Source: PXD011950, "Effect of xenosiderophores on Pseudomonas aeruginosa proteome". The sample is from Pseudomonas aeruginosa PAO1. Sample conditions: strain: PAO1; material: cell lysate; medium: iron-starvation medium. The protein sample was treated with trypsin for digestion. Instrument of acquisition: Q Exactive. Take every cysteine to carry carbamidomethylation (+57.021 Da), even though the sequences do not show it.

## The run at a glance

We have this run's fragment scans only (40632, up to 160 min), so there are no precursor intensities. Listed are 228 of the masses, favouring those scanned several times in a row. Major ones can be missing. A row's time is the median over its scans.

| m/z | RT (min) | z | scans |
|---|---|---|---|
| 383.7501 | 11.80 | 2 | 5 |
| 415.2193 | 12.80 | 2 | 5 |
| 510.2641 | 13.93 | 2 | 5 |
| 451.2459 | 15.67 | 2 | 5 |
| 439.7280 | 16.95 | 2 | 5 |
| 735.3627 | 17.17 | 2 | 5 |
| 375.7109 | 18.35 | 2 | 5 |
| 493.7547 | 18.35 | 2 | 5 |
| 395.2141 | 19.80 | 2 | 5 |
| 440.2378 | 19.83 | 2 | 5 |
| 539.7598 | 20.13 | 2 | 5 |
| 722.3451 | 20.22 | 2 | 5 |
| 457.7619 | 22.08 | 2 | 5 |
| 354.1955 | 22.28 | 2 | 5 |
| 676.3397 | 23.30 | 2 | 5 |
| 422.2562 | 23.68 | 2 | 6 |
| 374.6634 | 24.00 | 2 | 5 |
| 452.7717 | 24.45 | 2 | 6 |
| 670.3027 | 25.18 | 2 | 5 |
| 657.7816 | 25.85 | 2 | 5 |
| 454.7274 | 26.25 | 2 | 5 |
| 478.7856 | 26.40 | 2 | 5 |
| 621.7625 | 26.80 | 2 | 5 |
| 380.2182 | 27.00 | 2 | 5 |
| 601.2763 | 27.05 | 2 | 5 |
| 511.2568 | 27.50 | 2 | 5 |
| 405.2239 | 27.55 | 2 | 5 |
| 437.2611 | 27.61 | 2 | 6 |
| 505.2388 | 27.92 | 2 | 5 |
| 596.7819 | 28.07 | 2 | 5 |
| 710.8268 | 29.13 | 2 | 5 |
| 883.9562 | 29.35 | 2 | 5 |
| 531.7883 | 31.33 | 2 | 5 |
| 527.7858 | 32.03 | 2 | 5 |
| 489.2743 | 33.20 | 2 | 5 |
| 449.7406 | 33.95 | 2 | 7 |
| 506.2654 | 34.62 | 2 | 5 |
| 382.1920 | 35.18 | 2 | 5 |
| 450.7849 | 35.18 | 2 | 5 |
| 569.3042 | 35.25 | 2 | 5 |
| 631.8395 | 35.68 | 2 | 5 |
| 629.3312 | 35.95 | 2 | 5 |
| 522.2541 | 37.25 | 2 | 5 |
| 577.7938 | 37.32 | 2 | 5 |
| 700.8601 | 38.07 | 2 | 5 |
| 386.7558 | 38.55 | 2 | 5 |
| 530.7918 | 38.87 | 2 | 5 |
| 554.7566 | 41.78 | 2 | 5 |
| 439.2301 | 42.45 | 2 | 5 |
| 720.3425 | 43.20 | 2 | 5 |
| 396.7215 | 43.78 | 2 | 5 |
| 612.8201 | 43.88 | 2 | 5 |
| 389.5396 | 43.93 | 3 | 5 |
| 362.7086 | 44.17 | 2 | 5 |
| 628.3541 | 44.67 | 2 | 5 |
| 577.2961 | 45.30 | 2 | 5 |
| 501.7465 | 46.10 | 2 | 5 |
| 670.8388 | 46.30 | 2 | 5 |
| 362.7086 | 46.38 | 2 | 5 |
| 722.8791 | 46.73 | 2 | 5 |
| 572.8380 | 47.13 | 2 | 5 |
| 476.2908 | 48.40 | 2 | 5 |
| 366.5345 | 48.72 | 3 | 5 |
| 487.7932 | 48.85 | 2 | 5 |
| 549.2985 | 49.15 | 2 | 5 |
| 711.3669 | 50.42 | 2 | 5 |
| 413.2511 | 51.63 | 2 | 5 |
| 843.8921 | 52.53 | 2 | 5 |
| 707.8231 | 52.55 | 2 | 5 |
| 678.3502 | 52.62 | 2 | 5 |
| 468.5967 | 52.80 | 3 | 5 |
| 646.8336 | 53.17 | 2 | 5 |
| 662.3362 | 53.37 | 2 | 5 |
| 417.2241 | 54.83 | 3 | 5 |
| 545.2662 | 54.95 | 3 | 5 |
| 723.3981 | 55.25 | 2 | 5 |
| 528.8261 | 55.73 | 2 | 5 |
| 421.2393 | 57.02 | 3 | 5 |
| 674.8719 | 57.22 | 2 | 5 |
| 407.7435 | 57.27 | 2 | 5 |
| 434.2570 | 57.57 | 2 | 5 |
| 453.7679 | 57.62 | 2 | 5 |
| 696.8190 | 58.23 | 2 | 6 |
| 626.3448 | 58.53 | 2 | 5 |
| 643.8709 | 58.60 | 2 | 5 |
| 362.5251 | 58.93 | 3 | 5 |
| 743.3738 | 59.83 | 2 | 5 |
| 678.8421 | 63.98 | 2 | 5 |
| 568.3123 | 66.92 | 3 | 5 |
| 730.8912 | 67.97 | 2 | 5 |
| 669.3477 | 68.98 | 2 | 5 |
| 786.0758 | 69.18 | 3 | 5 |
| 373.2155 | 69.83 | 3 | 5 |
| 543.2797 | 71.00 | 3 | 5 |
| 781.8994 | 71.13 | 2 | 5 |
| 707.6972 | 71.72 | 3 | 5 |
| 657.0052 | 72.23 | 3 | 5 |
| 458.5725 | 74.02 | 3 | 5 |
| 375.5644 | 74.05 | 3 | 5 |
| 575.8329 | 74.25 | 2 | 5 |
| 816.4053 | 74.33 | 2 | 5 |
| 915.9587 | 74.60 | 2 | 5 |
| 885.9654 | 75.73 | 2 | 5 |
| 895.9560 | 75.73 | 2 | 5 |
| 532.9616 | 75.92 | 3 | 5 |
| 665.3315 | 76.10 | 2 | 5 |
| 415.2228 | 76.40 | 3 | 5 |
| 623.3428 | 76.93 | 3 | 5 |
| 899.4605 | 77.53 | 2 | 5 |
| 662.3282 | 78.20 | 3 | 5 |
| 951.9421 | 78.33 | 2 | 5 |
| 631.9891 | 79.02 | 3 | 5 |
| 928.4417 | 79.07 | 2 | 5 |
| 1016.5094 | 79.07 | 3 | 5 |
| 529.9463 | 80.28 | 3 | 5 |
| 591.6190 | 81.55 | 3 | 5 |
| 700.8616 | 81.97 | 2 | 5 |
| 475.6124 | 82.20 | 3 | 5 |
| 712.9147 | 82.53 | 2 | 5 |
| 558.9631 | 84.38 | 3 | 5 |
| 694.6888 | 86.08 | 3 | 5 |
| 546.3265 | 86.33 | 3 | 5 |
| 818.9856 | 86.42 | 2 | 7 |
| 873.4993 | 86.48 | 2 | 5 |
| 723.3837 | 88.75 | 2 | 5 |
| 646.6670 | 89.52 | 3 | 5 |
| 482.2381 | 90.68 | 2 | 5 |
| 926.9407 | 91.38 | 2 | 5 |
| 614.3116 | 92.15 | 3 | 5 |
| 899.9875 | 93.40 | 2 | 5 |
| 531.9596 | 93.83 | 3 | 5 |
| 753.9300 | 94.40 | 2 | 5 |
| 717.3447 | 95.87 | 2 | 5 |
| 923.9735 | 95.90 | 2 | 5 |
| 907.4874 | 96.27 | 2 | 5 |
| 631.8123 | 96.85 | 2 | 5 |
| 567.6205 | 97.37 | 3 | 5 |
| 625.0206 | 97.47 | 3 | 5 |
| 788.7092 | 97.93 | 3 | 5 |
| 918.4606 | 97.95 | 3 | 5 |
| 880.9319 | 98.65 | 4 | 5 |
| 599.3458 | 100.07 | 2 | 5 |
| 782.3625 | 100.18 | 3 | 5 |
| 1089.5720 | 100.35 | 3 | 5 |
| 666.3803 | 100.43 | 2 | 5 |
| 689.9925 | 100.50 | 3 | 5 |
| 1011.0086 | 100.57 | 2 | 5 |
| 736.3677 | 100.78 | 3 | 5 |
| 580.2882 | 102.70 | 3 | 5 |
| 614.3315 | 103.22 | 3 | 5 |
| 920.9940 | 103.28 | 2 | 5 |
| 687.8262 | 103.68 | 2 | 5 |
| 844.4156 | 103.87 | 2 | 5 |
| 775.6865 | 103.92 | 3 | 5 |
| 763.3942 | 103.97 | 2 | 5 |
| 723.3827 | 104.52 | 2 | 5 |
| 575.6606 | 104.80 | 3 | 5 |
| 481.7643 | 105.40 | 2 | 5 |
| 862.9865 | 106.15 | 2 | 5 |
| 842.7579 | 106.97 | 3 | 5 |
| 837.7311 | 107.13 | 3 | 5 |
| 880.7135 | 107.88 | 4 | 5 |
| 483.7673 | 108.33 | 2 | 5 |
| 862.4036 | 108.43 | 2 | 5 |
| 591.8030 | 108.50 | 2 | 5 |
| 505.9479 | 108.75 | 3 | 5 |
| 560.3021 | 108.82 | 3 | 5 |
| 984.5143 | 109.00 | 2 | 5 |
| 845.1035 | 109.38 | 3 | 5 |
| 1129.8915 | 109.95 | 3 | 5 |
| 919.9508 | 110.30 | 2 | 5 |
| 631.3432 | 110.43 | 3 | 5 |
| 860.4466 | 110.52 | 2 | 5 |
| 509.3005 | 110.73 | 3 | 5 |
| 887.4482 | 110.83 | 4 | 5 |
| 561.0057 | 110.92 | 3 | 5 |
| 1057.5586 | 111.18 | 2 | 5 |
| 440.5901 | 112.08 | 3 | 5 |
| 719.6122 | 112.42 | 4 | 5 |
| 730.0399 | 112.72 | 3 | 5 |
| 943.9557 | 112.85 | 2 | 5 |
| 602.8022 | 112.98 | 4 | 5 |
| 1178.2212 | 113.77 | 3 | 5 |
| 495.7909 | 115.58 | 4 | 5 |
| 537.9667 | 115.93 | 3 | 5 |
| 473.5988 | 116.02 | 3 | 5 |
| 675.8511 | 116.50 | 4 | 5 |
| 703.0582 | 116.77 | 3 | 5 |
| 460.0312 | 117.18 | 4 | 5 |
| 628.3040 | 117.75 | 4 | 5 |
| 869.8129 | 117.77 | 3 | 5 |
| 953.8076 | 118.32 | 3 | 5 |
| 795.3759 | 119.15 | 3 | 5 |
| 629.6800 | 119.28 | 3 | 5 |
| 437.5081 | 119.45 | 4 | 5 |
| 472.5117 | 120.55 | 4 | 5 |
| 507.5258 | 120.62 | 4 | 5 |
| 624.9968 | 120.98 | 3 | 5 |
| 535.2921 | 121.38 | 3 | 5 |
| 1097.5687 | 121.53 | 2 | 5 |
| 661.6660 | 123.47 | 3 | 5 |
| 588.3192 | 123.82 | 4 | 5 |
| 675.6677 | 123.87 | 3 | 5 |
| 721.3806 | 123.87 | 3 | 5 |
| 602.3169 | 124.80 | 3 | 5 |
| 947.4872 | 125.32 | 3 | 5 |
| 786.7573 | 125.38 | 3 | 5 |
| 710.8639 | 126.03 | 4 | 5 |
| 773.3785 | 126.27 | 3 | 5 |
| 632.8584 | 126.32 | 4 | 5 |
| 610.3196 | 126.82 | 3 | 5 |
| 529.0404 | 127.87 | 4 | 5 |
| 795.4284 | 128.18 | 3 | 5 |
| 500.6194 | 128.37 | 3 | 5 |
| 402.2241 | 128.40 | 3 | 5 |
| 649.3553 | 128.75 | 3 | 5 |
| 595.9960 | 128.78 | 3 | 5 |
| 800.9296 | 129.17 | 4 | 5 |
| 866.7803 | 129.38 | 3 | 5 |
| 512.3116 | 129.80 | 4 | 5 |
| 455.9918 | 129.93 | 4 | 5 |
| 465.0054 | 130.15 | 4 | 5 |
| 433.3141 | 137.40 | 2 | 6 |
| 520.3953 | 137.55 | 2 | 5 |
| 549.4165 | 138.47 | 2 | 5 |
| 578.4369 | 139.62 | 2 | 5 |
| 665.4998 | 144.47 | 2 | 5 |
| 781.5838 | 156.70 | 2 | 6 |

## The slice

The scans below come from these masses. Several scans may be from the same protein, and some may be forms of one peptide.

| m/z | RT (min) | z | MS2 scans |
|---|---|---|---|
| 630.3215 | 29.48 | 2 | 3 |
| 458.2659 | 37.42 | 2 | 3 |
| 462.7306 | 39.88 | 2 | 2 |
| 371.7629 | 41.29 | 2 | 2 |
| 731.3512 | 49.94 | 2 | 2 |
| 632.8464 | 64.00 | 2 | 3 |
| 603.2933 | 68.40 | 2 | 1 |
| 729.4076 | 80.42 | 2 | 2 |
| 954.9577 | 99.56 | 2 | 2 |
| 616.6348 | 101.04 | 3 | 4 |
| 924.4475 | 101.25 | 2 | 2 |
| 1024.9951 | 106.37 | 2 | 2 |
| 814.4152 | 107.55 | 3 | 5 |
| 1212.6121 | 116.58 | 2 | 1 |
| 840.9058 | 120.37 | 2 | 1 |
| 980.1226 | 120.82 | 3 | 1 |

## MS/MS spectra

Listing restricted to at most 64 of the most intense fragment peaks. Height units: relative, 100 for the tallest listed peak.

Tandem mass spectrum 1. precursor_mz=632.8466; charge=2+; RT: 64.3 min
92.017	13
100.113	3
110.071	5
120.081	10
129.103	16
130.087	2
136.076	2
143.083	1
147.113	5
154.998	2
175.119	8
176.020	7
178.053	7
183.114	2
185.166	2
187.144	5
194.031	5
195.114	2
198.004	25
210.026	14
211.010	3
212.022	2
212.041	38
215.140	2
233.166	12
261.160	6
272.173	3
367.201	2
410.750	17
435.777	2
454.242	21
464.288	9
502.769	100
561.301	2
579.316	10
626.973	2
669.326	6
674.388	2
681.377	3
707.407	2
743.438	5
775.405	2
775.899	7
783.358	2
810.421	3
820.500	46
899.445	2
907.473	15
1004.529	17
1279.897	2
Fragment assignments: 110.071: immonium H | 120.081: immonium F | 175.119: y1 | 195.114: int PP | 233.166: a2 | 261.160: b2 | 454.242: y7^2 | 502.769: y8^2 | 681.377: y5 | 810.421: y6 | 907.473: y7 | 1004.529: y8
Interpretation: FLPPEQLHQR [95%]

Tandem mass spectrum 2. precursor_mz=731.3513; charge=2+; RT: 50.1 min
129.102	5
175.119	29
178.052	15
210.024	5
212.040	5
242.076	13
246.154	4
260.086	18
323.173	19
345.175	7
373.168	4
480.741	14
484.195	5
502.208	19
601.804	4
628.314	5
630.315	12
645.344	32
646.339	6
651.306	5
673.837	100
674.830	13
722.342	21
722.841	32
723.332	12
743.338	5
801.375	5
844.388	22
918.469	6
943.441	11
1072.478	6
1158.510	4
Fragment assignments: 175.119: y1 | 242.076: b3-H2O | 260.086: b3 | 345.175: a4 | 373.168: b4 | 480.741: y8^2 | 484.195: b5-H2O | 502.208: b5 | 601.804: y10^2 | 628.314: y5-NH3 | 630.315: y11^2 | 645.344: y5 | 673.837: y12^2 | 722.342: p-H2O^2 | 722.841: p-H2O^2+i | 743.338: y6-NH3 | 844.388: y7-NH3 | 943.441: y8-NH3
Interpretation: DSGLEVTDANRER [99%]

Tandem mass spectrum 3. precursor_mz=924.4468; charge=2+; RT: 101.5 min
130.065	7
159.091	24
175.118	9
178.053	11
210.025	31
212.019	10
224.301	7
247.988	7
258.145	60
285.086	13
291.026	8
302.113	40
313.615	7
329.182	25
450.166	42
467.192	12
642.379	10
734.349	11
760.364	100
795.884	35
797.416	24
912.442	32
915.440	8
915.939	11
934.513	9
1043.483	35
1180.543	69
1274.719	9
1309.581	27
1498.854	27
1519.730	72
Fragment assignments: 175.118: y1 | 258.145: b3 | 329.182: b4 | 734.349: b14-H2O^2 | 760.364: y13^2 | 795.884: y14^2 | 797.416: y7 | 912.442: y8 | 915.440: p-H2O^2 | 915.939: p-NH3^2 | 1043.483: y9 | 1180.543: y10 | 1309.581: y11 | 1519.730: y13
Interpretation: SGIAPIEHMDLSAYSTR [90%]

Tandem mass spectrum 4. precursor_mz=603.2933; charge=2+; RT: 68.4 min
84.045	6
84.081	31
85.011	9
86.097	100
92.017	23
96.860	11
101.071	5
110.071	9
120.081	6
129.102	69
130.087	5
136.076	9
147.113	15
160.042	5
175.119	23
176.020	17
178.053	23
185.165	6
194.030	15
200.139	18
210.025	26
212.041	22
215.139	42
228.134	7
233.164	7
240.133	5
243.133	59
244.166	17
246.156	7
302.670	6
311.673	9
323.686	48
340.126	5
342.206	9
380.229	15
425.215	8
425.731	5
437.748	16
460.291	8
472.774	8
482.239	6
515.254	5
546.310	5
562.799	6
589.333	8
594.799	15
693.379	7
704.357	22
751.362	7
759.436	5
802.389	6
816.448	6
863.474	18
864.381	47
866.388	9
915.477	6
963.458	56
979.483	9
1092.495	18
Fragment assignments: 84.045: immonium E-H2O | 86.097: immonium L/I | 175.119: y1 | 215.139: a2 | 243.133: b2 | 246.156: y2 | 342.206: b3 | 460.291: y4 | 482.239: y8^2 | 589.333: y5 | 704.357: y6 | 864.381: y7 | 963.458: y8 | 1092.495: y9
Interpretation: IEVCDETLAR [99%]

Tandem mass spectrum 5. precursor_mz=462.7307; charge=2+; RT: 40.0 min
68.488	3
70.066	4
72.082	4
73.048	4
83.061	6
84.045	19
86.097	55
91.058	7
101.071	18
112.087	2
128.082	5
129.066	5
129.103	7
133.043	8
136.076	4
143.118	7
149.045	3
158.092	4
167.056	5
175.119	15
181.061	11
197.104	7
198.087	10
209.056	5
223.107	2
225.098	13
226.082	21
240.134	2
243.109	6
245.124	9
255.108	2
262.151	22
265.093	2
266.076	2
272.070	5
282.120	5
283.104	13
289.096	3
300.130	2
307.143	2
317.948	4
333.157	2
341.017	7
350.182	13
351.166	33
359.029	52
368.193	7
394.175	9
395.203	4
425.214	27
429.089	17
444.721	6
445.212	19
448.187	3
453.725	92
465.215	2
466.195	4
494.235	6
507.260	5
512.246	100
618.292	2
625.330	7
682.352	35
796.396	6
Fragment assignments: 84.045: immonium Q-NH3 | 86.097: immonium L/I | 101.071: a1 | 112.087: immonium R-NH3 | 136.076: immonium Y | 158.092: y1-NH3 | 175.119: y1 | 225.098: b2-H2O | 226.082: b2-NH3 | 243.109: b2 | 245.124: y2-NH3 | 262.151: y2 | 282.120: b3-H2O | 283.104: b3-NH3 | 300.130: b3 | 395.203: b4-H2O | 425.214: y3 | 453.725: p-H2O^2 | 494.235: y4-H2O | 512.246: y4 | 625.330: y5 | 682.352: y6 | 796.396: y7
Interpretation: QNGLSYSR [99%]

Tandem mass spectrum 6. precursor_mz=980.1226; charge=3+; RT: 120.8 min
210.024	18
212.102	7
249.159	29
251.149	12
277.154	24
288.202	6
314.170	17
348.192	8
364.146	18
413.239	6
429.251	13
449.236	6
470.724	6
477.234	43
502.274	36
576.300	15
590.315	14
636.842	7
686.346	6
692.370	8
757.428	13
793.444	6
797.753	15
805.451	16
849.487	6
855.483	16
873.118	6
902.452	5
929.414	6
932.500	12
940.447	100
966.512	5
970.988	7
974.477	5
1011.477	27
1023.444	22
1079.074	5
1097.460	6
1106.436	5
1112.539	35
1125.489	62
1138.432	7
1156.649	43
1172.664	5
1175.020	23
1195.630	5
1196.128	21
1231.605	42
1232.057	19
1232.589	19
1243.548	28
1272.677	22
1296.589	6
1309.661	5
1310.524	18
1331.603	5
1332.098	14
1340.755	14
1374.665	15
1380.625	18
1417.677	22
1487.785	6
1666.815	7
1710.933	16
Fragment assignments: 249.159: a2 | 277.154: b2 | 314.170: int AEL | 348.192: b3 | 413.239: int AELV | 449.236: a4 | 470.724: y10^2 | 477.234: b4 | 502.274: y6 | 590.315: b5 | 929.414: y19^2 | 932.500: b9-H2O | 940.447: y10 | 1011.477: y11 | 1023.444: y21^2 | 1112.539: y12 | 1125.489: y23^2 | 1175.020: y24^2 | 1331.603: y27^2 | 1332.098: y27^2+i | 1380.625: y14
Interpretation: IYAELVGFGMSGDAFHMTAPPEDGAGAAR [90%]

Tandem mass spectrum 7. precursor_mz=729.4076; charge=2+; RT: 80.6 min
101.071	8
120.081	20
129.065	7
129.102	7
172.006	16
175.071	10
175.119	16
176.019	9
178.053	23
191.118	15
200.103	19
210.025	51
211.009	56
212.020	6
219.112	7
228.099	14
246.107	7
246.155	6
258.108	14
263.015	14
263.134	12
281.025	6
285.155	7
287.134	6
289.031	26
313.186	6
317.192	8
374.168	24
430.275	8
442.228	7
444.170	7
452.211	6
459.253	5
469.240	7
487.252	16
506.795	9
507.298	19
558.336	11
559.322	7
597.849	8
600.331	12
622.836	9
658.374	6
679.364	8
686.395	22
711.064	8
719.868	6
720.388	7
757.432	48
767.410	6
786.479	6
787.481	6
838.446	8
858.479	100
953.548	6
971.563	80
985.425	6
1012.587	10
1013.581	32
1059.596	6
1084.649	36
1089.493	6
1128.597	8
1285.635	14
Fragment assignments: 101.071: immonium Q | 175.071: b2 | 175.119: y1 | 200.103: int AQ | 228.099: b3-H2O | 246.107: b3 | 246.155: y2 | 287.134: int SAQ | 313.186: int AQL | 317.192: y3 | 374.168: b4 | 430.275: y4 | 459.253: a5 | 469.240: b5-H2O | 487.252: b5 | 558.336: y5 | 597.849: y11-H2O^2 | 600.331: b6 | 686.395: y6 | 757.432: y7 | 858.479: y8 | 953.548: y9-H2O | 971.563: y9 | 1084.649: y10
Interpretation: SSAQLLTAQQLAAR [99%]
Probably co-isolated: AGEADPEKVAEALR, charge 2, m/z 728.37; its peaks: 129.065: b2 | 258.108: b3 | 444.170: b5 | 559.322: y5 | 786.479: y7

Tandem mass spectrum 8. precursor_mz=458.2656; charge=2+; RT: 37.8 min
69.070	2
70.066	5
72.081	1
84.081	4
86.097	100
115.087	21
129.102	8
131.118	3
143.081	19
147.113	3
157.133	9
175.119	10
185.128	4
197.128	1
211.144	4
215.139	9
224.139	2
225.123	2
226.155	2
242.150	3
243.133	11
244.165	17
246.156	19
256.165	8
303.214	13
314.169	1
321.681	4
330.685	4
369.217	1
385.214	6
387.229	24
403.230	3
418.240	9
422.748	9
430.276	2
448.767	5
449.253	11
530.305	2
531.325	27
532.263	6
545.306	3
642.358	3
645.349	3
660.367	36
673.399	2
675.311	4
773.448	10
Fragment assignments: 84.081: immonium K-NH3 | 86.097: immonium L/I | 115.087: a2 | 129.102: y1-H2O | 143.081: b2 | 147.113: y1 | 157.133: int AI-CO | 185.128: int AI | 215.139: int IE-CO | 225.123: int IE-H2O | 243.133: int IE | 256.165: b3 | 303.214: y2 | 314.169: int AIE | 321.681: y5-H2O^2 | 330.685: y5^2 | 387.229: y6^2 | 418.240: y3 | 422.748: y7^2 | 531.325: y4 | 642.358: y5-H2O | 660.367: y5 | 773.448: y6
Interpretation: AAIEIDRK [99%]

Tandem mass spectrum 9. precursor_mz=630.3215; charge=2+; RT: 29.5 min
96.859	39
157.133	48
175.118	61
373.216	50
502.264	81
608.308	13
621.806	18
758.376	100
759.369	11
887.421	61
Fragment assignments: 157.133: a2 | 175.118: y1 | 373.216: y3 | 502.264: y4 | 621.806: p-NH3^2 | 758.376: b7 | 887.421: b8
Interpretation: ALSTRNDEPTR [90%]

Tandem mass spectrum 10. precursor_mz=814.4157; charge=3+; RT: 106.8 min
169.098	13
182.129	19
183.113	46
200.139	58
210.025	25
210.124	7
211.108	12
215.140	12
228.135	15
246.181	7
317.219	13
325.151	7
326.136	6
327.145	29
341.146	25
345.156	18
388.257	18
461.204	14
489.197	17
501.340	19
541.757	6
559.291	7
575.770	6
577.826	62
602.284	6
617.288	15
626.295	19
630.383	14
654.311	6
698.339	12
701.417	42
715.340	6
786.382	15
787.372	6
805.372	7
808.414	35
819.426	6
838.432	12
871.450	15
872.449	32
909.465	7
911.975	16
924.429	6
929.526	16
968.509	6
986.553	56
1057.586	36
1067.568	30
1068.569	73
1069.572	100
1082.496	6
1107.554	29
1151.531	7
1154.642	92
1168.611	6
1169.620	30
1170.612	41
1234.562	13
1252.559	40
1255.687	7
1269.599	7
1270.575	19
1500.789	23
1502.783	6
Fragment assignments: 169.098: int PA | 200.139: a2 | 210.124: b2-H2O | 211.108: b2-NH3 | 228.135: b2 | 246.181: y2 | 317.219: y3 | 325.151: b3-H2O | 326.136: b3-NH3 | 341.146: int PAGD | 388.257: y4 | 489.197: b4-NH3 | 501.340: y5 | 577.826: y12^2 | 602.284: b5-NH3 | 630.383: y6 | 701.417: y7 | 715.340: b6-H2O | 786.382: b7-H2O | 787.372: b7-NH3 | 805.372: b16-H2O^2 | 808.414: p-H2O^3 | 819.426: y17^2 | 911.975: y19^2 | 924.429: b8-NH3 | 929.526: y9 | 968.509: y20^2 | 986.553: y10 | 1057.586: y11 | 1082.496: b10-NH3 | 1107.554: y22^2 | 1154.642: y12 | 1255.687: y13 | 1269.599: b12-H2O | 1270.575: b12-NH3 | 1500.789: y16
Interpretation: QVDYINAHGTSTPAGDIAEIAAVK [99%]
Probably co-isolated: ASWITPVPGGVGPMTR, charge 2, m/z 813.43; its peaks: 345.156: b3 | 559.291: b5 | 871.450: y9 | 1067.568: y11 | 1168.611: y12

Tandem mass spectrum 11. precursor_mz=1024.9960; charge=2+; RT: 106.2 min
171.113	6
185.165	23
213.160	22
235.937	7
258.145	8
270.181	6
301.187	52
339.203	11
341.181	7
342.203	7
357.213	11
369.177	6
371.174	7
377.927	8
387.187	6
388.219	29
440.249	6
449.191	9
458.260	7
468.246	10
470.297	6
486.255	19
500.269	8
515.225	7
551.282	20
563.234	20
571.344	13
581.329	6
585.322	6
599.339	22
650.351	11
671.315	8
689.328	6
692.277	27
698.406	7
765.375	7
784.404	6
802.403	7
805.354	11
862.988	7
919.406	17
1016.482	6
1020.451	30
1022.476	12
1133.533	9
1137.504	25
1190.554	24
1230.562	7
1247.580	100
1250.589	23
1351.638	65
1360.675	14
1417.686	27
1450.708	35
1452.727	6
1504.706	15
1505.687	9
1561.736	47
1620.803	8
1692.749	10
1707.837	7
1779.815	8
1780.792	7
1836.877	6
Fragment assignments: 171.113: b2 | 258.145: int SGI | 270.181: b3 | 339.203: b4-H2O | 357.213: b4 | 449.191: y3 | 563.234: y4 | 671.315: b8-H2O | 689.328: b8 | 692.277: y5 | 784.404: b9-H2O | 802.403: b9 | 805.354: y6 | 919.406: y7 | 1016.482: p-NH3^2 | 1020.451: y8 | 1133.533: y9 | 1190.554: y10 | 1230.562: y11-NH3 | 1247.580: y11 | 1360.675: y12 | 1417.686: y13 | 1504.706: y14 | 1561.736: y15 | 1779.815: y17
Interpretation: IGVSMGSGIGGLTNIENNCR [99%]
Probably co-isolated: LVESGLVTLDEQDVYSPGK, charge 2, m/z 1025.03; its peaks: 213.160: b2 | 301.187: y3 | 342.203: b3 | 388.219: y4 | 486.255: b5 | 551.282: y5 | 599.339: b6 | 650.351: y6 | 698.406: b7 | 765.375: y7 | 1022.476: y9 | 1137.504: y10 | 1250.589: y11 | 1351.638: y12 | 1450.708: y13 | 1620.803: y15 | 1707.837: y16 | 1836.877: y17

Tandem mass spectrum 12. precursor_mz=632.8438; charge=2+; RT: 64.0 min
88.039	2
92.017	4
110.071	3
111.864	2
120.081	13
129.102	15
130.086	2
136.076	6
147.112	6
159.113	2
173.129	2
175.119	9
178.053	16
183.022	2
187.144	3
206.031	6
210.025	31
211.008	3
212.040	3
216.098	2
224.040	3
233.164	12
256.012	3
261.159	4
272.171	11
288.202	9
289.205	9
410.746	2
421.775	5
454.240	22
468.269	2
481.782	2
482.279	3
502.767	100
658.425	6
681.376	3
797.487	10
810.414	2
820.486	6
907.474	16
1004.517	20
Same precursor as scan 1 and at about the same time. The peaks in common include scan 1's b2, y1, y5, y6, y7, y7^2, y8 and y8^2.
Fragment assignments: 110.071: immonium H | 120.081: immonium F | 175.119: y1 | 233.164: a2 | 261.159: b2 | 454.240: y7^2 | 502.767: y8^2 | 681.376: y5 | 810.414: y6 | 907.474: y7 | 1004.517: y8
Interpretation: FLPPEQLHQR [99%]

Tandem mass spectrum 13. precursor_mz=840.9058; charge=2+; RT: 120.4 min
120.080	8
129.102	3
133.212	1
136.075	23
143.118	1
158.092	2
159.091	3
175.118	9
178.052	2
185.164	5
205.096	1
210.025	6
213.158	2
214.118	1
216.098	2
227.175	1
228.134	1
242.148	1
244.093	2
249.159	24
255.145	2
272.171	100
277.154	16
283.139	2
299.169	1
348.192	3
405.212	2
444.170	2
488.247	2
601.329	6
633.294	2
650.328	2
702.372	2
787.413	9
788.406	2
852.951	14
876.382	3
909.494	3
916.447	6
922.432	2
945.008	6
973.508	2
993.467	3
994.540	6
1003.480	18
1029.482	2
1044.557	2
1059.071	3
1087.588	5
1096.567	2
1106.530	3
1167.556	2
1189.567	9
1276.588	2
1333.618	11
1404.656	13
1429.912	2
Fragment assignments: 136.075: immonium Y | 158.092: y1-NH3 | 159.091: immonium W | 175.118: y1 | 216.098: int AGS | 249.159: a2 | 255.145: y2-NH3 | 272.171: y2 | 277.154: b2 | 348.192: b3 | 405.212: b4 | 488.247: y4 | 601.329: y5 | 787.413: y6 | 876.382: b8-H2O | 916.447: y7 | 1003.480: y8 | 1189.567: y9 | 1276.588: y10 | 1333.618: y11 | 1404.656: y12
Interpretation: LYAGSWSEWITDPR [99%]

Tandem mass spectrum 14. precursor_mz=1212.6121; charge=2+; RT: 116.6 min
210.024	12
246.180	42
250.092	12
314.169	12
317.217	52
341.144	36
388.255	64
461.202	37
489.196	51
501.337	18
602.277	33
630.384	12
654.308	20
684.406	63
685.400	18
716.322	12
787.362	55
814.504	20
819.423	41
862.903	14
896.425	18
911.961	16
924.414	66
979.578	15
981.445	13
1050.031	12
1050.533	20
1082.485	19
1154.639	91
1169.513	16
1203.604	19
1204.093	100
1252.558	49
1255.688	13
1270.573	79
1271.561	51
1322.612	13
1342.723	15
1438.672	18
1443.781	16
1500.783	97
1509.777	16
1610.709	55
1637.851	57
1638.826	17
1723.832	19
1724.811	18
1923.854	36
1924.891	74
Compared with scan 10, the neutral mass is about 17.02 Da lighter. Shared peaks include scan 10's y4, y5, y6, y12, y13, y16, y17^2 and y19^2.
Fragment assignments: 246.180: y2 | 314.169: int IAE | 317.217: y3 | 341.144: int PAGD | 388.255: y4 | 461.202: a4 | 489.196: b4 | 501.337: y5 | 602.277: b5 | 630.384: y6 | 684.406: y7-NH3 | 716.322: b6 | 787.362: b7 | 814.504: y8 | 819.423: y17^2 | 896.425: a8 | 911.961: y19^2 | 924.414: b8 | 981.445: b9 | 1050.031: y21^2 | 1050.533: y21^2+i | 1082.485: b10 | 1154.639: y12 | 1169.513: b11 | 1203.604: p-H2O^2 | 1204.093: p-NH3^2 | 1252.558: b12-H2O | 1255.688: y13 | 1270.573: b12 | 1342.723: y14 | 1438.672: b14 | 1443.781: y15 | 1500.783: y16 | 1610.709: b16 | 1637.851: y17 | 1923.854: b19
Interpretation: [-17.0265]-QVDYINAHGTSTPAGDIAEIAAVK [99%]

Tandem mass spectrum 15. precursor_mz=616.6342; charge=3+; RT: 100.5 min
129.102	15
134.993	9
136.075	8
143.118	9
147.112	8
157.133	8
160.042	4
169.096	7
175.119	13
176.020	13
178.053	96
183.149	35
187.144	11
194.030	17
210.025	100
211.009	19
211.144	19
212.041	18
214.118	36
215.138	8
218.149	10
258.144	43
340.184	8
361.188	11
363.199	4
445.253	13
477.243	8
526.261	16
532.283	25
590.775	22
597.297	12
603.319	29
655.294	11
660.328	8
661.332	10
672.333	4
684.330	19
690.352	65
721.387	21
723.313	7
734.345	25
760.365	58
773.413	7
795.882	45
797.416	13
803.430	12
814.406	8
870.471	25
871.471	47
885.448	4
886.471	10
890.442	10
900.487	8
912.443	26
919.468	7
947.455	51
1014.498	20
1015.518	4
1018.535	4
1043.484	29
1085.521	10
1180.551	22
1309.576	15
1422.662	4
Same neutral mass as scan 3, at another charge. Shared peaks include that scan's y1, y7, y8, y9, y10, y11, y13^2 and y14^2.
Fragment assignments: 136.075: immonium Y | 175.119: y1 | 258.144: b3 | 340.184: int PIE | 363.199: y3 | 477.243: int PIEH | 526.261: y4 | 590.775: y10^2 | 597.297: y5 | 655.294: y11^2 | 684.330: y6 | 723.313: int PIEHMD | 734.345: b14-H2O^2 | 760.365: y13^2 | 795.882: y14^2 | 797.416: y7 | 912.443: y8 | 1043.484: y9 | 1180.551: y10 | 1309.576: y11 | 1422.662: y12
Interpretation: SGIAPIEHMDLSAYSTR [99%]
Probably co-isolated: VNFPIIADADR, charge 2, m/z 615.83; its peaks: 214.118: b2 | 361.188: b3 | 660.328: y6 | 773.413: y7 | 870.471: b8

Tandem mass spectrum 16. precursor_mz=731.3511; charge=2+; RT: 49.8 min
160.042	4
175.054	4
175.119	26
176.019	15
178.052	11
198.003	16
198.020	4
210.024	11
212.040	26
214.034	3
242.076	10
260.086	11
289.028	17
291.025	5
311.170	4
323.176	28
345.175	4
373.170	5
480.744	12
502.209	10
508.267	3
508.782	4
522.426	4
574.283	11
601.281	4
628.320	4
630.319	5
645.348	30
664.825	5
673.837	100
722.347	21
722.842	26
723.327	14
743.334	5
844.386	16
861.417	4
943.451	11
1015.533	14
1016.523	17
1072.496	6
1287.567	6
The same precursor as scan 2 and at about the same time. The peaks in common include that scan's b3, b4, b5, y1, y5, y8^2, y11^2 and y12^2.
Fragment assignments: 175.119: y1 | 242.076: b3-H2O | 260.086: b3 | 345.175: a4 | 373.170: b4 | 480.744: y8^2 | 502.209: b5 | 601.281: b6 | 628.320: y5-NH3 | 630.319: y11^2 | 645.348: y5 | 664.825: y12-H2O^2 | 673.837: y12^2 | 722.347: p-H2O^2 | 722.842: p-NH3^2 | 743.334: y6-NH3 | 844.386: y7-NH3 | 861.417: y7 | 943.451: y8-NH3 | 1072.496: y9-NH3 | 1287.567: b12
Interpretation: DSGLEVTDANRER [99%]

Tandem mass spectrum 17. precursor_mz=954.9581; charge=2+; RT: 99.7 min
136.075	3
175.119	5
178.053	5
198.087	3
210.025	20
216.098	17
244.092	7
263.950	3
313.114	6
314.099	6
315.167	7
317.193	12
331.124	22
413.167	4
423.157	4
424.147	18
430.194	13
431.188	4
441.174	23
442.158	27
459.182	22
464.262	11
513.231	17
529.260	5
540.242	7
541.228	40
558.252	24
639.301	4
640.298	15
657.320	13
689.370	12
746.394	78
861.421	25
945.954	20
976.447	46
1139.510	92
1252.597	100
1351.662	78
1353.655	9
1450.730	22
Fragment assignments: 136.075: immonium Y | 175.119: y1 | 216.098: a2 | 244.092: b2 | 313.114: b3-H2O | 314.099: b3-NH3 | 315.167: int SQV | 317.193: y3 | 331.124: b3 | 430.194: int DSQV | 431.188: a4 | 441.174: b4-H2O | 442.158: b4-NH3 | 459.182: b4 | 464.262: y4 | 540.242: b5-H2O | 541.228: b5-NH3 | 558.252: b5 | 640.298: b6-NH3 | 657.320: b6 | 689.370: y7 | 746.394: y8 | 861.421: y9 | 945.954: p-H2O^2 | 976.447: y10 | 1139.510: y11 | 1252.597: y12 | 1351.662: y13 | 1450.730: y14
Interpretation: QDSQVVLYDDGPGAFAAR [99%]

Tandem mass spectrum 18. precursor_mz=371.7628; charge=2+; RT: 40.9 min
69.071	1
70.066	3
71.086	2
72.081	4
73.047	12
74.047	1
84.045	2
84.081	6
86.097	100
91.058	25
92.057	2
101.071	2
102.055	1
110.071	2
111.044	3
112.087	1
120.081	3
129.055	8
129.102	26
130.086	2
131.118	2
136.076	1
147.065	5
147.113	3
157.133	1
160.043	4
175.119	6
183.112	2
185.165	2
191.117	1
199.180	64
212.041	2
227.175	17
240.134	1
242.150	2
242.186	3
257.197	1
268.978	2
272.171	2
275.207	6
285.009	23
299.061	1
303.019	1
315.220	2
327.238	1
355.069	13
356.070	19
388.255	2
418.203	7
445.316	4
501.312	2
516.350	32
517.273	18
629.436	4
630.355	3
Fragment assignments: 84.081: immonium K-NH3 | 86.097: immonium L/I | 129.102: y1-H2O | 130.086: y1-NH3 | 147.113: y1 | 199.180: a2 | 227.175: b2 | 242.150: int IAG | 242.186: int LK | 257.197: y2-H2O | 275.207: y2 | 315.220: y6^2 | 445.316: y4 | 516.350: y5 | 629.436: y6
Interpretation: LIAGLKK [99%]

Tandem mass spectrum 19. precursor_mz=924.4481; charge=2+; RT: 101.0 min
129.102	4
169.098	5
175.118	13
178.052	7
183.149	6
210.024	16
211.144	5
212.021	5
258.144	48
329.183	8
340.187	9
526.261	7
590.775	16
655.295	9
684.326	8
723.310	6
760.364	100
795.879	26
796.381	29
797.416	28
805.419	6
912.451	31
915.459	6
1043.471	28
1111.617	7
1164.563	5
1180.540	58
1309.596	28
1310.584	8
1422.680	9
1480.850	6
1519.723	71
Same neutral mass as scan 15, in a different charge state. Shared peaks include that scan's y9, y10, y10^2, y11, y11^2, y12, y13^2 and y14^2.
Fragment assignments: 169.098: int AP | 175.118: y1 | 183.149: int PI-CO | 211.144: int PI | 258.144: b3 | 329.183: b4 | 340.187: int PIE | 526.261: y4 | 590.775: y10^2 | 655.295: y11^2 | 684.326: y6 | 723.310: int PIEHMD | 760.364: y13^2 | 795.879: y14^2 | 796.381: y14^2+i | 797.416: y7 | 805.419: b8 | 912.451: y8 | 915.459: p-H2O^2 | 1043.471: y9 | 1164.563: b11 | 1180.540: y10 | 1309.596: y11 | 1422.680: y12 | 1519.723: y13
Interpretation: SGIAPIEHMDLSAYSTR [99%]

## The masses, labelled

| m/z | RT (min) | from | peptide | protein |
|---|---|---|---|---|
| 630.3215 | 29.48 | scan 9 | ALSTRNDEPTR | fabF1 |
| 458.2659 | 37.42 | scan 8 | AAIEIDRK | rplT |
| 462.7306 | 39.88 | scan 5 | QNGLSYSR | rplT |
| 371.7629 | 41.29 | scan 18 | LIAGLKK | rplT |
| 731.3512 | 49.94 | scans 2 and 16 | DSGLEVTDANRER | fabF1 |
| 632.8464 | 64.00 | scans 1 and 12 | FLPPEQLHQR | sseA |
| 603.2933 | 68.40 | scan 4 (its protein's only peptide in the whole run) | IEVCDETLAR | Tetratricopeptide repeat protein (Q9I4Q5) (rests on one peptide) |
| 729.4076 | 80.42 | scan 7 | SSAQLLTAQQLAAR | sseA |
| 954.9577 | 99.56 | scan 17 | QDSQVVLYDDGPGAFAAR | sseA |
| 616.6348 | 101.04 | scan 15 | SGIAPIEHMDLSAYSTR | fabF1 |
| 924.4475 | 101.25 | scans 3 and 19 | SGIAPIEHMDLSAYSTR | fabF1 |
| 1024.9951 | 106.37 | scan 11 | IGVSMGSGIGGLTNIENNCR | fabF1 |
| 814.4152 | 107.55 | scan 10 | QVDYINAHGTSTPAGDIAEIAAVK | fabF1 |
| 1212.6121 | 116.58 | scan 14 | [-17.0265]-QVDYINAHGTSTPAGDIAEIAAVK | fabF1 |
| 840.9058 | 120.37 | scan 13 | LYAGSWSEWITDPR | sseA |
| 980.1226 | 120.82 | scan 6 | IYAELVGFGMSGDAFHMTAPPEDGAGAAR | fabF1 |

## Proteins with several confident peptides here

- Scans 1, 7, 12, 13 and 17: 4 peptides of Probable 3-mercaptopyruvate sulfurtransferase (sseA, Q9I452). These scans cover residues 2-15, 88-105, 215-224 and 264-277 of its 284 residues.
- Scans 2, 3, 6, 9, 10, 11, 14, 15, 16 and 19: 6 peptides of 3-oxoacyl-[acyl-carrier-protein] synthase 2 (fabF1, G3XDA2). These scans cover residues 33-49, 88-120, 208-218, 254-282 and 297-320 of its 414 residues.
- Scans 5, 8 and 18: 3 peptides of Large ribosomal subunit protein bL20 (rplT, Q9I0A2). These scans cover residues 71-93 of its 118 residues.